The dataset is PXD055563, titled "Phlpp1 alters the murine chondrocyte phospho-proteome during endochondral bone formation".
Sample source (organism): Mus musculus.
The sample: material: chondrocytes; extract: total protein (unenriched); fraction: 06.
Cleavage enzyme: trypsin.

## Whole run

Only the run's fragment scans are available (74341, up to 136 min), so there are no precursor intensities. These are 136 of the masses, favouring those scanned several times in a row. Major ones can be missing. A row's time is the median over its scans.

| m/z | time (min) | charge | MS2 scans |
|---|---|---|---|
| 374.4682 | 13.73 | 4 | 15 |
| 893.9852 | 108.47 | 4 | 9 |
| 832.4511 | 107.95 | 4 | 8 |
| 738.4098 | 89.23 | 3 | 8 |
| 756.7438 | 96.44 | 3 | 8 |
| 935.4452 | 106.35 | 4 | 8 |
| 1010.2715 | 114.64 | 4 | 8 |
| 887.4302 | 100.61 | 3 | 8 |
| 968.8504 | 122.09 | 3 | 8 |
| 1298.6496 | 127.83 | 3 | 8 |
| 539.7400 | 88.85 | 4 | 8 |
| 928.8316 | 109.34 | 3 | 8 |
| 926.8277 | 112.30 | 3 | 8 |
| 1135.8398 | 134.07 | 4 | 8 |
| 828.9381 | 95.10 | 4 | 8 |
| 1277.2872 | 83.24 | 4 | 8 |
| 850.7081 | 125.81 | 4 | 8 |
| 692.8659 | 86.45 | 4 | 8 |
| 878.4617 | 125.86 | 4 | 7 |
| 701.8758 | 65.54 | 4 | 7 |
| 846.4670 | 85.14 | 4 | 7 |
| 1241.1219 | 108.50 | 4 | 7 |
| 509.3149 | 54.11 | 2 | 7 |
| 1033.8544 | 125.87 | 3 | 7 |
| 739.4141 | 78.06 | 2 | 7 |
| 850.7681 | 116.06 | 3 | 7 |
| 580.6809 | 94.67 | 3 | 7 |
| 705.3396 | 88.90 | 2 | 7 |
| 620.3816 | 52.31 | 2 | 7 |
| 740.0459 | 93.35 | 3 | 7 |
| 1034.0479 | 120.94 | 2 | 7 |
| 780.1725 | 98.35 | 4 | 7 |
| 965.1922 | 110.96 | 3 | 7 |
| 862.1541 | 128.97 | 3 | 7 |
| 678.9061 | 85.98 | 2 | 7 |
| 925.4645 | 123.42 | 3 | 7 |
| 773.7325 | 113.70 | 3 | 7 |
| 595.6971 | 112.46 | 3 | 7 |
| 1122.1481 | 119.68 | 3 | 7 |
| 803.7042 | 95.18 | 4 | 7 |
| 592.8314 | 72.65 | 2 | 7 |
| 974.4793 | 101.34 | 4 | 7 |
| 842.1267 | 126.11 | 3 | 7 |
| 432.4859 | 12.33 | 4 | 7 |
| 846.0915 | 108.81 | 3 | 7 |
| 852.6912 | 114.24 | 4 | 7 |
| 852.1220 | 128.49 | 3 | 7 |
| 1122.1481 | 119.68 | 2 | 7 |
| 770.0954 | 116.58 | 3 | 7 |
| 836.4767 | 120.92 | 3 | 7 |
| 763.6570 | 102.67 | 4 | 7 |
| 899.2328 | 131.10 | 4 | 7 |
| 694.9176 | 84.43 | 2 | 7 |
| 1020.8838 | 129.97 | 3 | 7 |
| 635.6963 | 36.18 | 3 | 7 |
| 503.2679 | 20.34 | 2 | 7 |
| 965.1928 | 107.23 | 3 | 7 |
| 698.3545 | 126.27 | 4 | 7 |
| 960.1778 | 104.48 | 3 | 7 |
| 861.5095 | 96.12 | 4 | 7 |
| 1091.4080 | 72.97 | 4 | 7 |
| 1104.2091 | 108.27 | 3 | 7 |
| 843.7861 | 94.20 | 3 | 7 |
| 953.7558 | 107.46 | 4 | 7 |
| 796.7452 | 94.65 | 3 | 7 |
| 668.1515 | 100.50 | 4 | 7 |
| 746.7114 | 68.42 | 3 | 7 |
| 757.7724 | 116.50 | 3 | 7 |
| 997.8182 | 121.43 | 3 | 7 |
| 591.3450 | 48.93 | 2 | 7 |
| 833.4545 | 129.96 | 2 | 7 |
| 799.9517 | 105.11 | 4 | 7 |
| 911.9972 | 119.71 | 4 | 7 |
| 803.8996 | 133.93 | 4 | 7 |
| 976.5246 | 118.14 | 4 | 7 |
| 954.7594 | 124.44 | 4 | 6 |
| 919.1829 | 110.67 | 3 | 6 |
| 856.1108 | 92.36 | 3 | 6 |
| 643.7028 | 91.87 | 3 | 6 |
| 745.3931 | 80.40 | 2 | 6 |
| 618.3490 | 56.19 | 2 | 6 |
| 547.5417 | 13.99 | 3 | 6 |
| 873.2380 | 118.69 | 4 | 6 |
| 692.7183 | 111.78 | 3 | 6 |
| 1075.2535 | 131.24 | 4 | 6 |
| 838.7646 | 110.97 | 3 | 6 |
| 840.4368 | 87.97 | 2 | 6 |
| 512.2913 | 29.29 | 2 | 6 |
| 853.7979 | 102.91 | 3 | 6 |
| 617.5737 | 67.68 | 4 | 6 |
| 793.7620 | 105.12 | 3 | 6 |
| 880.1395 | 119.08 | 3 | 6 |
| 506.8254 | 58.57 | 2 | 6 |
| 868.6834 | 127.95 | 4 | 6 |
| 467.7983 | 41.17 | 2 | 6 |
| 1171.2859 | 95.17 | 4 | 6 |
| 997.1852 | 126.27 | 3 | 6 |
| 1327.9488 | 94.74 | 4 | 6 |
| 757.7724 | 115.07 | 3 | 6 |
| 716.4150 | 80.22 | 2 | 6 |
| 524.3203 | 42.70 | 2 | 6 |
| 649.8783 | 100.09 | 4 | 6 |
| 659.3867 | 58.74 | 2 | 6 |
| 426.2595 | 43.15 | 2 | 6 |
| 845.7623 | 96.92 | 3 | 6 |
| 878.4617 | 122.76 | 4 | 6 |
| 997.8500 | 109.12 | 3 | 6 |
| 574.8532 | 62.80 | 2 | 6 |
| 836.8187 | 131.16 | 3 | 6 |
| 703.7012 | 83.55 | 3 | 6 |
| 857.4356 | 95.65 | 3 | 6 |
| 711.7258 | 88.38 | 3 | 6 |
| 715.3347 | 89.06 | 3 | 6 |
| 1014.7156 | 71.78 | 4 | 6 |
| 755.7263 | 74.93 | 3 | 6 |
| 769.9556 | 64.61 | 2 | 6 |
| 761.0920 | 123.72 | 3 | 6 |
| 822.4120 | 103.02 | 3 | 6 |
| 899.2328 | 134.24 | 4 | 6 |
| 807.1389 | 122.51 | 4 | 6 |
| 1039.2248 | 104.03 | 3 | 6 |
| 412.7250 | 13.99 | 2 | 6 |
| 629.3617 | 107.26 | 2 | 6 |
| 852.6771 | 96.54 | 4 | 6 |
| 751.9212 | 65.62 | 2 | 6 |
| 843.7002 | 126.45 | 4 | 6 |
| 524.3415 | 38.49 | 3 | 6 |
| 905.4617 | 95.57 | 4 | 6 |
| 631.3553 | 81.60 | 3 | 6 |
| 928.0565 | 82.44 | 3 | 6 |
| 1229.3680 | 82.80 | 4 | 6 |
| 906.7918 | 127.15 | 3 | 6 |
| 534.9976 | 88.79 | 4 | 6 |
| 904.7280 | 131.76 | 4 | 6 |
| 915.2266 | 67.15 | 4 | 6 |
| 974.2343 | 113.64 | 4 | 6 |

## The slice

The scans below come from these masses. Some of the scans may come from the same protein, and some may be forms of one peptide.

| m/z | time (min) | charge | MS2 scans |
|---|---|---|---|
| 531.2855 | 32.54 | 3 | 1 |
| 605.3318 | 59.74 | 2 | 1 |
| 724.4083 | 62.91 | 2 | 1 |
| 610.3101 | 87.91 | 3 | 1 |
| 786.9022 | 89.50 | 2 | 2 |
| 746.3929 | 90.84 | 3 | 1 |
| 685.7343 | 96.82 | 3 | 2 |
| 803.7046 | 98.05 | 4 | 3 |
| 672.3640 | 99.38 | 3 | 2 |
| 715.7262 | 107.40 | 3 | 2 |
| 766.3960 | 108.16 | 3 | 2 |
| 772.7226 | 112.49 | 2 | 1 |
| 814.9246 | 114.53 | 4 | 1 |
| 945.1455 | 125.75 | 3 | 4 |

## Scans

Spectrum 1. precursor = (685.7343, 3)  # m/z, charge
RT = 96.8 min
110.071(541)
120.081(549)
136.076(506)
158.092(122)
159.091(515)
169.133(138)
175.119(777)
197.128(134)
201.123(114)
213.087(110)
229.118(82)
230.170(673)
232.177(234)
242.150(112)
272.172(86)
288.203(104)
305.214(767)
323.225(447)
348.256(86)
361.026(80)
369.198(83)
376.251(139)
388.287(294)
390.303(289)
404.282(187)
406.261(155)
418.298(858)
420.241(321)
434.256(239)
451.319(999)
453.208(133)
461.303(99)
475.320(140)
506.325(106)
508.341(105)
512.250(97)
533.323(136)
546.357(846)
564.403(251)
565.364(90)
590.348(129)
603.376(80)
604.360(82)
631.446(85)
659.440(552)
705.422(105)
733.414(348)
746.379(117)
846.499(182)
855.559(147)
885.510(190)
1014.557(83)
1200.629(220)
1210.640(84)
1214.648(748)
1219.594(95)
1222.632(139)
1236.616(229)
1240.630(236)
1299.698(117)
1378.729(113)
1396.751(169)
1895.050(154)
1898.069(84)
Labelled peaks:
136.076: Y immonium
158.092: y1-NH3
159.091: W immonium
175.119: y1
305.214: whole tag
390.303: a1
418.298: b1
434.256: y4-H2O(2+)
512.250: PVWE internal
546.357: b2
631.446: a3
659.440: b3
705.422: y3-NH3
855.559: b5
885.510: y4
1014.557: y5
1200.629: y6
1299.698: y7
1396.751: y8
What it could be:
- [+304.2071]-LQLPVWEYK[+304.2071]DR (confidence 99%)
From: ATP-dependent RNA helicase DHX15 (Dhx15, O35286)

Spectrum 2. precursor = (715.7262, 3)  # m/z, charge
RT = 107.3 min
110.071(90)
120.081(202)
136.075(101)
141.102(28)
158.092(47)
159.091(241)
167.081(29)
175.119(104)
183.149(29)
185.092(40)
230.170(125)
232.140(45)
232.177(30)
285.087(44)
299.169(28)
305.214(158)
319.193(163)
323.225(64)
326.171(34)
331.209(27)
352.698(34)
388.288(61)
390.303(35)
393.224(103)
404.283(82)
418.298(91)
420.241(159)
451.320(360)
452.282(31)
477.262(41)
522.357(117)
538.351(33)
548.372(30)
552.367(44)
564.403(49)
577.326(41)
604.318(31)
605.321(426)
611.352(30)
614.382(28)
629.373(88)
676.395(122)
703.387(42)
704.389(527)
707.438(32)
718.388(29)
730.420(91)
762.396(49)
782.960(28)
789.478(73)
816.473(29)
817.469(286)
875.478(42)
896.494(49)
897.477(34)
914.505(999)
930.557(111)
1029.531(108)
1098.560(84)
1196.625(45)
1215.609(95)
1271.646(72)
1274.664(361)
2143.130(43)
Labelled peaks:
158.092: y1-NH3
159.091: W immonium
167.081: PS-H2O internal
175.119: y1
185.092: PS internal
232.140: y2
299.169: GLQ internal
305.214: whole tag
331.209: y3
420.241: b1
477.262: b2
577.326: a3
605.321: b3
629.373: y6
676.395: a4
704.389: b4
730.420: y7
789.478: a5
817.469: b5
896.494: y9-H2O
897.477: y9-NH3
914.505: y9
930.557: b6
1029.531: y10
1215.609: y11
What it could be:
- [+304.2071]-N[+0.9840]GQVLLWDPSTGLQVGR (confidence 99%)
From: Notchless protein homolog 1 (Nle1, Q8VEJ4)

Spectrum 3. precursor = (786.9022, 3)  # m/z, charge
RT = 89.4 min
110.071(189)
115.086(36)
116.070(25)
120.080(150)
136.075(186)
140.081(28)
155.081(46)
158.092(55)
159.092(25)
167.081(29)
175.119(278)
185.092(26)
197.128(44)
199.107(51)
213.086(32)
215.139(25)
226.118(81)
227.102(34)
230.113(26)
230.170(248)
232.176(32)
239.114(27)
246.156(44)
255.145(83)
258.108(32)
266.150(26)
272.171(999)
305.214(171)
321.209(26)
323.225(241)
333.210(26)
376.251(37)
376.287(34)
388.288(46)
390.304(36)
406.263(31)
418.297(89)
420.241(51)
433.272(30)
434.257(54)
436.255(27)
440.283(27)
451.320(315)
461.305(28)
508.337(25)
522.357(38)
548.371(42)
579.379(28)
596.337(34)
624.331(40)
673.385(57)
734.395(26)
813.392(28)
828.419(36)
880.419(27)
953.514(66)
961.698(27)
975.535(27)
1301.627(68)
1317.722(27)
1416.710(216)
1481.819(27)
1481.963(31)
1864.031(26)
Labelled peaks: no ion series assigned
What it could be: not identified

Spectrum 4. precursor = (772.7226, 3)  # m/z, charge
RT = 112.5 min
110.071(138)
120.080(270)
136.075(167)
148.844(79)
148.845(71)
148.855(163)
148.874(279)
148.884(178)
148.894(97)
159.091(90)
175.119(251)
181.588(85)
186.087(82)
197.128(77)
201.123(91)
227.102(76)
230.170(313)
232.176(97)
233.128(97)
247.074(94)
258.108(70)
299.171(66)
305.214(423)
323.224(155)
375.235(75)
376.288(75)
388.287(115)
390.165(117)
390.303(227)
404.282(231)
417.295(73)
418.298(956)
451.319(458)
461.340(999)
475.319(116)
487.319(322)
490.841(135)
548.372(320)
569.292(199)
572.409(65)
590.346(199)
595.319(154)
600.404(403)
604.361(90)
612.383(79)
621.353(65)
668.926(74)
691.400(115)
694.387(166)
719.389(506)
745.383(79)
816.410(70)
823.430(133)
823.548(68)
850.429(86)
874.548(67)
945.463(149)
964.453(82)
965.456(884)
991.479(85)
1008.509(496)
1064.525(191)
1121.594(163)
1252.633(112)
Labelled peaks:
136.075: Y immonium
175.119: y1
299.171: LGQ internal
305.214: whole tag
375.235: y3
376.288: a1
404.282: b1
475.319: b2
590.346: b3
595.319: y5
694.387: y6
719.389: b4
823.430: y7
850.429: b5
965.456: b6
991.479: y9-NH3
1008.509: y9
1064.525: b7
1121.594: y10
1252.633: y11
What it could be:
- [+304.2071]-VADEMDVMLGQEVGYSIR (confidence 99%)
From: ATP-dependent RNA helicase DHX15 (Dhx15, O35286)

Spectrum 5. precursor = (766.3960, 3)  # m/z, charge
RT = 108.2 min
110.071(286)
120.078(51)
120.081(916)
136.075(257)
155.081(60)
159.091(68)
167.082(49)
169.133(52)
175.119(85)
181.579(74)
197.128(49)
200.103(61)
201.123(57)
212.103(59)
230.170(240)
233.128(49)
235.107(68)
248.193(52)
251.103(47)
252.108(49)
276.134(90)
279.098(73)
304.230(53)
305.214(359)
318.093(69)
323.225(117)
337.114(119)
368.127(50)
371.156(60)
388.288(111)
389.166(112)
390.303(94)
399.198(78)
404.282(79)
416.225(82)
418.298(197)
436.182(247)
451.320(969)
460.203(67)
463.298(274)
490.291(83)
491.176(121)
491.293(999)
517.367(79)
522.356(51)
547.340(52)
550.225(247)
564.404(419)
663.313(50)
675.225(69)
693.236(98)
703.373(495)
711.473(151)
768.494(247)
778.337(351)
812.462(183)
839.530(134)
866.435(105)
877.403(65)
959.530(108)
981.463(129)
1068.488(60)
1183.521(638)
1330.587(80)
Labelled peaks:
120.081: F immonium
136.075: Y immonium
159.091: W immonium
200.103: QA internal
251.103: DY-CO internal
276.134: FQ internal
279.098: DY internal
305.214: whole tag
318.093: DSD internal
451.320: y1
463.298: a1
491.176: PDYD internal
491.293: b1
564.404: y2
693.236: PDYDSD internal
703.373: b3
711.473: y3
768.494: y4
839.530: y5
866.435: b4
981.463: b5
1068.488: b6
1183.521: b7
1330.587: b8
What it could be:
- [+304.2071]-WPDYDSDFQAGFIK[+304.2071] (confidence 99%)
From: Oncostatin-M-specific receptor subunit beta (Osmr, O70458)

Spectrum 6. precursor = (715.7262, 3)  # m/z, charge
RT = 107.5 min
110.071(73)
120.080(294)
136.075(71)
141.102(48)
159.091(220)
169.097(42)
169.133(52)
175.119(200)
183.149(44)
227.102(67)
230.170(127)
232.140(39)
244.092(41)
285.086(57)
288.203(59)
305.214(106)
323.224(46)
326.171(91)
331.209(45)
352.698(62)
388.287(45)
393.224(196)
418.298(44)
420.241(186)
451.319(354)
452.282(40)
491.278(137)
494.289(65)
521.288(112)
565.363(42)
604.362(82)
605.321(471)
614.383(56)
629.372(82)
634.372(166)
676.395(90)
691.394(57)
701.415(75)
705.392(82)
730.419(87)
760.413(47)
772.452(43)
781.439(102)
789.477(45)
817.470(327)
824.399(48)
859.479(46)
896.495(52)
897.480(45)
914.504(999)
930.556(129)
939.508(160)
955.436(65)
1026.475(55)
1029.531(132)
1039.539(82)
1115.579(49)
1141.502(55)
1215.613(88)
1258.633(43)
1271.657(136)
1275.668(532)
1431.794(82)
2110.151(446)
Same precursor as scan 2 and at about the same time. Recurring here: that scan's y1, y2, y3, y6, y7, y9, y10 and y11.
Labelled peaks:
159.091: W immonium
175.119: y1
232.140: y2
305.214: whole tag
331.209: y3
420.241: b1
605.321: b3
629.372: y6
730.419: y7
789.477: a5
817.470: b5
896.495: y9-H2O
897.480: y9-NH3
914.504: y9
930.556: b6
1029.531: y10
1215.613: y11
What it could be:
- [+304.2071]-N[+0.9840]GQVLLWDPSTGLQVGR (confidence 99%)
From: Notchless protein homolog 1 (Nle1, Q8VEJ4)

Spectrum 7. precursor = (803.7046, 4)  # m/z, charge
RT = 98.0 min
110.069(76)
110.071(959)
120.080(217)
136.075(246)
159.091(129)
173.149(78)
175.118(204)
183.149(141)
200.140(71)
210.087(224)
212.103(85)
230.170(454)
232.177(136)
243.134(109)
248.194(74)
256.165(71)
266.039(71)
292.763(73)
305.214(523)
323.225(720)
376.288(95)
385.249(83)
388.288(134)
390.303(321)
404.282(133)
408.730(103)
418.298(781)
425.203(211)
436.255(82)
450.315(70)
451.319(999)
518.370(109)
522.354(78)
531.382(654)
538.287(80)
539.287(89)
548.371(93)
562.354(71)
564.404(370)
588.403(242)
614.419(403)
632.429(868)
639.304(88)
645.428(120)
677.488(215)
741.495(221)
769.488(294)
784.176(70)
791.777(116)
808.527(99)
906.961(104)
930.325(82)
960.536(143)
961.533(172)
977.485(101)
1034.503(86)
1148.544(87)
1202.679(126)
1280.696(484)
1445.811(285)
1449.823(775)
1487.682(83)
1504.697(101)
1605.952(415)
Labelled peaks: no ion series assigned
What it could be: unknown

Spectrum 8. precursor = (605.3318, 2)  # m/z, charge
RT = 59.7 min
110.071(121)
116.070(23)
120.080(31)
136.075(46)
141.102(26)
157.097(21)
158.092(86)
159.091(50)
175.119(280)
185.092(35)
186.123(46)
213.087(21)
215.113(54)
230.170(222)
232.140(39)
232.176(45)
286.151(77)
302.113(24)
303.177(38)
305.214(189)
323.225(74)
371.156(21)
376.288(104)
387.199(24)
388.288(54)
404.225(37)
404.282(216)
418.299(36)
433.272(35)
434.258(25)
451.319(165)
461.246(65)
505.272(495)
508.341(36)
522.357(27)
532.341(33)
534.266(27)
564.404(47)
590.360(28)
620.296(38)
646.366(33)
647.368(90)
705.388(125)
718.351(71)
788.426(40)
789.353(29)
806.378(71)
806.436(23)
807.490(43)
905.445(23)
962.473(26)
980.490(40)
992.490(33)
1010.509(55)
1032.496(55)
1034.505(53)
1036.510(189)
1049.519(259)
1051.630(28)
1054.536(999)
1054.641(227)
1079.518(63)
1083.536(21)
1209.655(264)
Labelled peaks:
158.092: y1-NH3
159.091: W immonium
175.119: y1
215.113: y2-NH3
232.140: y2
286.151: y3-NH3
303.177: y3
305.214: whole tag
376.288: a1
387.199: y4-NH3
404.225: y4
404.282: b1
505.272: y5
590.360: b2
620.296: y6
705.388: b3
788.426: b4-H2O
789.353: y7-NH3
806.378: y7
806.436: b4
1209.655: precursor
What it could be:
- [+304.2071]-VWDTTAGR (confidence 99%)
From: Notchless protein homolog 1 (Nle1, Q8VEJ4)

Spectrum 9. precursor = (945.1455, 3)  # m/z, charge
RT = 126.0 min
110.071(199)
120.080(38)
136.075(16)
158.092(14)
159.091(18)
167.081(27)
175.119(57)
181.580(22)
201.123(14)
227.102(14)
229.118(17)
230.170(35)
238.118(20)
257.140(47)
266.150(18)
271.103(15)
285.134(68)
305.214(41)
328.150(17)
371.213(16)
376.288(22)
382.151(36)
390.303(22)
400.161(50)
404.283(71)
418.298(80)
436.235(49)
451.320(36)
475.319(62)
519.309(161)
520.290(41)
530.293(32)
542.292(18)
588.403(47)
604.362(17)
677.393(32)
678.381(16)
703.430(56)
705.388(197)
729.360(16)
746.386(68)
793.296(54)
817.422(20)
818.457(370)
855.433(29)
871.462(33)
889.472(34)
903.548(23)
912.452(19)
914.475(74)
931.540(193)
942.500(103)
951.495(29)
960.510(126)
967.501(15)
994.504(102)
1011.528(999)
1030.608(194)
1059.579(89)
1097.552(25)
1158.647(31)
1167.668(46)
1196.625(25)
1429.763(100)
Labelled peaks:
110.071: H immonium
120.080: F immonium
158.092: y1-NH3
175.119: y1
201.123: ID-CO internal
227.102: PE internal
229.118: ID internal
257.140: HF-CO internal
266.150: PPA internal
285.134: HF internal
305.214: whole tag
328.150: PET internal
390.303: a1
400.161: HFD internal
418.298: b1
475.319: b2
520.290: y4
588.403: b3
703.430: b4
729.360: y6-NH3
746.386: y6
817.422: y7
818.457: b5
903.548: a6
914.475: y8
931.540: b6
994.504: y9-NH3
1011.528: y9
1030.608: b7
1167.668: b8
1429.763: b10
What it could be:
- [+304.2071]-LGIDDLVHFDFMDPPAPETLMR (confidence 99%)
From: ATP-dependent RNA helicase DHX15 (Dhx15, O35286)

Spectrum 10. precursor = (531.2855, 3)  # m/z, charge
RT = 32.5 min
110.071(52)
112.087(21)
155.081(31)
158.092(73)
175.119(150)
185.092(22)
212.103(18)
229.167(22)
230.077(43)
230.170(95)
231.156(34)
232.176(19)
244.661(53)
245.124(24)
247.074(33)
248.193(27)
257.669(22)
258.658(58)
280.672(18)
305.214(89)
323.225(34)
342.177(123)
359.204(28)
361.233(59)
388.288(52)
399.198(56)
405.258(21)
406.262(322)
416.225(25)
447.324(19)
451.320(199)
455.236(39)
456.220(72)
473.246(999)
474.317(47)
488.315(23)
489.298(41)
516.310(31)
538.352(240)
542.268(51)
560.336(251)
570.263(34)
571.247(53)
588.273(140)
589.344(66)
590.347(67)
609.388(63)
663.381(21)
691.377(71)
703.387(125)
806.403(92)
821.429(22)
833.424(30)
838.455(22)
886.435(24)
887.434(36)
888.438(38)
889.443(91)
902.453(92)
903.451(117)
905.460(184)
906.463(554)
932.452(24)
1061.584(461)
Labelled peaks: no ion series assigned
What it could be: unknown

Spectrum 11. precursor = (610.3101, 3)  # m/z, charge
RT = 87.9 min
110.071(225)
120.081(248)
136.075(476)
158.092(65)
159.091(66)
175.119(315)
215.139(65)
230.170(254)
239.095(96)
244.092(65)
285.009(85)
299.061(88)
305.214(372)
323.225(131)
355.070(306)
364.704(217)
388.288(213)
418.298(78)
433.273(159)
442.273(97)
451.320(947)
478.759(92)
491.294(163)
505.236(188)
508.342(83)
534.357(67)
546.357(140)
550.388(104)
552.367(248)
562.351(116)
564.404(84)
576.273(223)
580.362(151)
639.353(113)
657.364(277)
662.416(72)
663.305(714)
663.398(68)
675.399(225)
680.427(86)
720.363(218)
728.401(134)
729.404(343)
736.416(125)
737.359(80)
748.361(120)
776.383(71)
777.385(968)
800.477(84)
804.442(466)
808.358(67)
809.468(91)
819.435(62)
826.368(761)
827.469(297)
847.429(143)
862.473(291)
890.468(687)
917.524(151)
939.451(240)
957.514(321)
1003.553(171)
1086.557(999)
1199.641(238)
Labelled peaks:
136.075: Y immonium
158.092: y1-NH3
159.091: W immonium
175.119: y1
305.214: whole tag
491.294: b1
505.236: y4
576.273: y5
663.305: y6
720.363: b4
777.385: b5
808.358: y7-H2O
826.368: y7
862.473: a6
890.468: b6
939.451: y8
1003.553: b7
What it could be:
- [+304.2071]-WGGDGLLYSASQDR (confidence 99%)
From: Notchless protein homolog 1 (Nle1, Q8VEJ4)
Probable co-eluting peptide: [+304.2071]-HSQAVEELADQLEQTK[+304.2071], 4+, precursor 609.33. Ions: y1 451.320, y2 552.367, b3 657.364, y3 680.427, b4 728.401, y4 809.468, b5 827.469

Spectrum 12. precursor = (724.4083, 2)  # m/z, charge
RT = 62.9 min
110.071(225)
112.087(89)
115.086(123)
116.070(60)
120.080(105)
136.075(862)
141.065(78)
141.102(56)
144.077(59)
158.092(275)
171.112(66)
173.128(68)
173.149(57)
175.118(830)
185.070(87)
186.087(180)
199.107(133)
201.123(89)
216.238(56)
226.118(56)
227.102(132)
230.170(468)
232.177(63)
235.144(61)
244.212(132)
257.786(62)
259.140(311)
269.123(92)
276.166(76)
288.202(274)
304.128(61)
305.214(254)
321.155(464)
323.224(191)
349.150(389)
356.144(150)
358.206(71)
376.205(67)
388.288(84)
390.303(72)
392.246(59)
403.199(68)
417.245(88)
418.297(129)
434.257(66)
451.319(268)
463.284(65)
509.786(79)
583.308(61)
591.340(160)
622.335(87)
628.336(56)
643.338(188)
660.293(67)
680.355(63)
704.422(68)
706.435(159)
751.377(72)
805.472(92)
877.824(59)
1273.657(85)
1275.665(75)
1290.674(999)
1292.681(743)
Labelled peaks:
112.087: R-NH3 immonium
158.092: y1-NH3
175.118: y1
288.202: y2
305.214: whole tag
417.245: y3
463.284: b2
591.340: b3
643.338: y5
704.422: b4
805.472: b5
What it could be:
- [+304.2071]-GTQLTPEELR (confidence 99%)
From: BLOC-2 complex member HPS6 (Hps6, Q8BLY7)

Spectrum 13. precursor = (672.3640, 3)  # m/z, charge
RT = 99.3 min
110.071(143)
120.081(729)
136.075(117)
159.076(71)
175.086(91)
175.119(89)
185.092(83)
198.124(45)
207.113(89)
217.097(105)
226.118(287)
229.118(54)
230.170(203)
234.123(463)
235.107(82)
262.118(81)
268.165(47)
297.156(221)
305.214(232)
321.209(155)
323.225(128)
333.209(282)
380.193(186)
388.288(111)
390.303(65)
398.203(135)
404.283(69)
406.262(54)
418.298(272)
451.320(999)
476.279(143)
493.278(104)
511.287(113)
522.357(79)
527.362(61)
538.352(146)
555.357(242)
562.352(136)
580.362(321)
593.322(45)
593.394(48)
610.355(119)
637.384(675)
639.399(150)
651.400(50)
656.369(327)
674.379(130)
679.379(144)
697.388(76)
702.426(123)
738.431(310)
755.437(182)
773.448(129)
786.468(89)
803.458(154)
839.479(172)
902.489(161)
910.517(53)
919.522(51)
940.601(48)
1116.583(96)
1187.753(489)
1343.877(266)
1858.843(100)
Labelled peaks:
120.081: F immonium
234.123: a2
262.118: b2
297.156: PQA internal
305.214: whole tag
398.203: PQAT internal
451.320: y1
511.287: PQATL internal
562.352: y2-H2O
580.362: y2
610.355: PQATLV internal
637.384: y3
738.431: y4
839.479: y5
910.517: y6
What it could be:
- NFPQATLVSFATTGEK[+304.2071] (confidence 90%)
From: ER membrane protein complex subunit 1 (Emc1, Q8C7X2)

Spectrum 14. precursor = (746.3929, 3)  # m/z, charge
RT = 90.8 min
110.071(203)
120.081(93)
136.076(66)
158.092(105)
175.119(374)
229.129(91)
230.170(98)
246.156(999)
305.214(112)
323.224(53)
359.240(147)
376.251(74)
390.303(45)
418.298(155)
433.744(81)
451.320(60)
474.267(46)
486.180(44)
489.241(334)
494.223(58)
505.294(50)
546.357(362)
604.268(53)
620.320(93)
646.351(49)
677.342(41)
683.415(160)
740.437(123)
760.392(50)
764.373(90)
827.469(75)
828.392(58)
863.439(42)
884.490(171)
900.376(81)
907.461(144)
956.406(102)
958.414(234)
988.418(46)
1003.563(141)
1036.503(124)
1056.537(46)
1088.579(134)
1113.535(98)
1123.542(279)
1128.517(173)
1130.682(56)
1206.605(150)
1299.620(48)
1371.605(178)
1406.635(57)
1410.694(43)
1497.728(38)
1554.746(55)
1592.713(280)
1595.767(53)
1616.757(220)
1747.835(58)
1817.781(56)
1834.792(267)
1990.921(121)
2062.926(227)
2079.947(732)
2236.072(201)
Labelled peaks:
110.071: H immonium
120.081: F immonium
158.092: y1-NH3
175.119: y1
305.214: whole tag
359.240: y3
390.303: a1
418.298: b1
433.744: b6-H2O(2+)
474.267: y4
546.357: b2
646.351: y6
677.342: y12(2+)
683.415: b3
740.437: b4
760.392: y7
827.469: b5
884.490: b6
907.461: y8
1036.503: y9
1088.579: b8
1206.605: y11
1410.694: y13
1497.728: y14
1554.746: y15
What it could be:
- [+304.2071]-IQHGSGFGIEFNATDALR (confidence 98%)
From: TIP41-like protein (Tiprl, Q8BH58)

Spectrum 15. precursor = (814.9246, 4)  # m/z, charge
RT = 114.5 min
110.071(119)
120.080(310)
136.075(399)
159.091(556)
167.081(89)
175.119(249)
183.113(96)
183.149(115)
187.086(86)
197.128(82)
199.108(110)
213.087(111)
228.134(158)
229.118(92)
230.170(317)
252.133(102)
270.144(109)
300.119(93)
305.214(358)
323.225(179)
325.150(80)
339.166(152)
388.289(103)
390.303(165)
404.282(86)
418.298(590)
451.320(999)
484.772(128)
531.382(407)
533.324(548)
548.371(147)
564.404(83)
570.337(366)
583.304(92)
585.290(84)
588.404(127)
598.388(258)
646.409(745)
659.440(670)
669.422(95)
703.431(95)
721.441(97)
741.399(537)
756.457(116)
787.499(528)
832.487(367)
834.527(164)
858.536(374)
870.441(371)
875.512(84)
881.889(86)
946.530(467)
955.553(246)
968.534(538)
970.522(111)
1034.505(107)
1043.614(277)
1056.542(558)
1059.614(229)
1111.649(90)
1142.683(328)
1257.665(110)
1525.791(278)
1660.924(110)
Labelled peaks:
159.091: W immonium
175.119: y1
252.133: PTA-H2O internal
270.144: PTA internal
305.214: whole tag
390.303: a1
418.298: b1
533.324: b2
570.337: y5
646.409: b3
741.399: y7
832.487: b4
870.441: y8
946.530: b5
1056.542: y10
1059.614: b6
1525.791: y15
What it could be:
- [+304.2071]-LDLWNLNNDTEVPTASISVEGNPALNR (confidence 90%)
From: Cytoplasmic dynein 1 intermediate chain 2 (Dync1i2, O88487)

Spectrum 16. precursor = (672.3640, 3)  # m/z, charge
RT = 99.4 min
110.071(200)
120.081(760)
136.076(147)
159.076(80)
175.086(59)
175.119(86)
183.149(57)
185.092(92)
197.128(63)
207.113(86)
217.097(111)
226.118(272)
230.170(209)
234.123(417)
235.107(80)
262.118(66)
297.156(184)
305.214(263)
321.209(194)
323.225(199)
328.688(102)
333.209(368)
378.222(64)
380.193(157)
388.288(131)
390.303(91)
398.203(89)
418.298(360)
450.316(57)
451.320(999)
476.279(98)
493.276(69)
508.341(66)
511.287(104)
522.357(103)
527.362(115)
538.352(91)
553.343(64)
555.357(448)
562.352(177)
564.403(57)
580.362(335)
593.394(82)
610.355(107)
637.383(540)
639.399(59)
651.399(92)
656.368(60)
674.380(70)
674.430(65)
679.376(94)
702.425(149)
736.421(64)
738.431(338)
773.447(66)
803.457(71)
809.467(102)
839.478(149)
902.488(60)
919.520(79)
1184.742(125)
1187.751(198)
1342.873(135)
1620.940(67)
The same precursor as scan 13 and at about the same time. Shared peaks include scan 13's b2, y1, y2, y3, y4 and y5.
Labelled peaks:
120.081: F immonium
234.123: a2
262.118: b2
297.156: PQA internal
305.214: whole tag
398.203: PQAT internal
451.320: y1
511.287: PQATL internal
562.352: y2-H2O
580.362: y2
610.355: PQATLV internal
637.383: y3
738.431: y4
839.478: y5
What it could be:
- NFPQATLVSFATTGEK[+304.2071] (confidence 90%)
From: ER membrane protein complex subunit 1 (Emc1, Q8C7X2)

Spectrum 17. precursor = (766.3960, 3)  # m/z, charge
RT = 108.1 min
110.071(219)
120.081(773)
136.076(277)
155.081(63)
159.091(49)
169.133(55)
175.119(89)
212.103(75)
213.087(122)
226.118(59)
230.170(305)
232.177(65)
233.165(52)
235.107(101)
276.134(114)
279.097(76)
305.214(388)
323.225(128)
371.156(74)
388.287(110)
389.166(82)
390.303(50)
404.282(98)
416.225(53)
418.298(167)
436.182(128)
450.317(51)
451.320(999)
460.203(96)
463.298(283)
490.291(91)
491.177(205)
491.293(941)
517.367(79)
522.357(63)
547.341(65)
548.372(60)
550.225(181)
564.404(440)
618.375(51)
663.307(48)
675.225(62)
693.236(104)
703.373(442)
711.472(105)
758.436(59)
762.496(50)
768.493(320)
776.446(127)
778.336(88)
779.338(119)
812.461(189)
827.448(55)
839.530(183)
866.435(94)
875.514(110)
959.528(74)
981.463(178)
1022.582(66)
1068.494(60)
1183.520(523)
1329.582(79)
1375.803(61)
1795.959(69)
Same precursor as scan 5 and at about the same time. Shared peaks include that scan's b5, b6, b7, y1, y2, y3, y4 and y5.
Labelled peaks:
120.081: F immonium
136.076: Y immonium
159.091: W immonium
213.087: PD internal
276.134: FQ internal
279.097: DY internal
305.214: whole tag
451.320: y1
463.298: a1
491.177: PDYD internal
491.293: b1
564.404: y2
693.236: PDYDSD internal
703.373: b3
711.472: y3
768.493: y4
839.530: y5
866.435: b4
981.463: b5
1068.494: b6
1183.520: b7
What it could be:
- [+304.2071]-WPDYDSDFQAGFIK[+304.2071] (confidence 99%)
From: Oncostatin-M-specific receptor subunit beta (Osmr, O70458)

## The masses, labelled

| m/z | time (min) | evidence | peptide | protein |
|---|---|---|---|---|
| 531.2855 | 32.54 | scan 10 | unknown | - |
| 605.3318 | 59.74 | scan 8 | [+304.2071]-VWDTTAGR | Nle1 |
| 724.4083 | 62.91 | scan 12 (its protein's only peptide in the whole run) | [+304.2071]-GTQLTPEELR | Hps6 (rests on one peptide) |
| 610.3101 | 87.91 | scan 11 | [+304.2071]-WGGDGLLYSASQDR | Nle1 |
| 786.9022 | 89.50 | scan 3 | unknown | - |
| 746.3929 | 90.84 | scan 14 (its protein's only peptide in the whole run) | [+304.2071]-IQHGSGFGIEFNATDALR | Tiprl (rests on one peptide) |
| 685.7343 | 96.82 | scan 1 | [+304.2071]-LQLPVWEYK[+304.2071]DR | Dhx15 |
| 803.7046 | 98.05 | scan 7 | unknown | - |
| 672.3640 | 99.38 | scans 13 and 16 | NFPQATLVSFATTGEK[+304.2071] | Emc1 |
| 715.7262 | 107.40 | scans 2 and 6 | [+304.2071]-N[+0.9840]GQVLLWDPSTGLQVGR | Nle1 |
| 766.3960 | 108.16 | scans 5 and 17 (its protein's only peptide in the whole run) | [+304.2071]-WPDYDSDFQAGFIK[+304.2071] | Osmr (rests on one peptide) |
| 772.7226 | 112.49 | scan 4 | [+304.2071]-VADEMDVMLGQEVGYSIR | Dhx15 |
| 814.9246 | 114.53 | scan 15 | [+304.2071]-LDLWNLNNDTEVPTASISVEGNPALNR | Dync1i2 |
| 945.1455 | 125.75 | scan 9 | [+304.2071]-LGIDDLVHFDFMDPPAPETLMR | Dhx15 |

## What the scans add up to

- Scans 1, 4 and 9: 3 peptides of ATP-dependent RNA helicase DHX15 (Dhx15, O35286). These scans cover residues 135-145, 205-222 and 517-538 of its 795 residues.
- Scans 2, 6, 8 and 11: 3 peptides of Notchless protein homolog 1 (Nle1, Q8VEJ4). These scans cover residues 177-193, 230-237 and 254-267 of its 485 residues.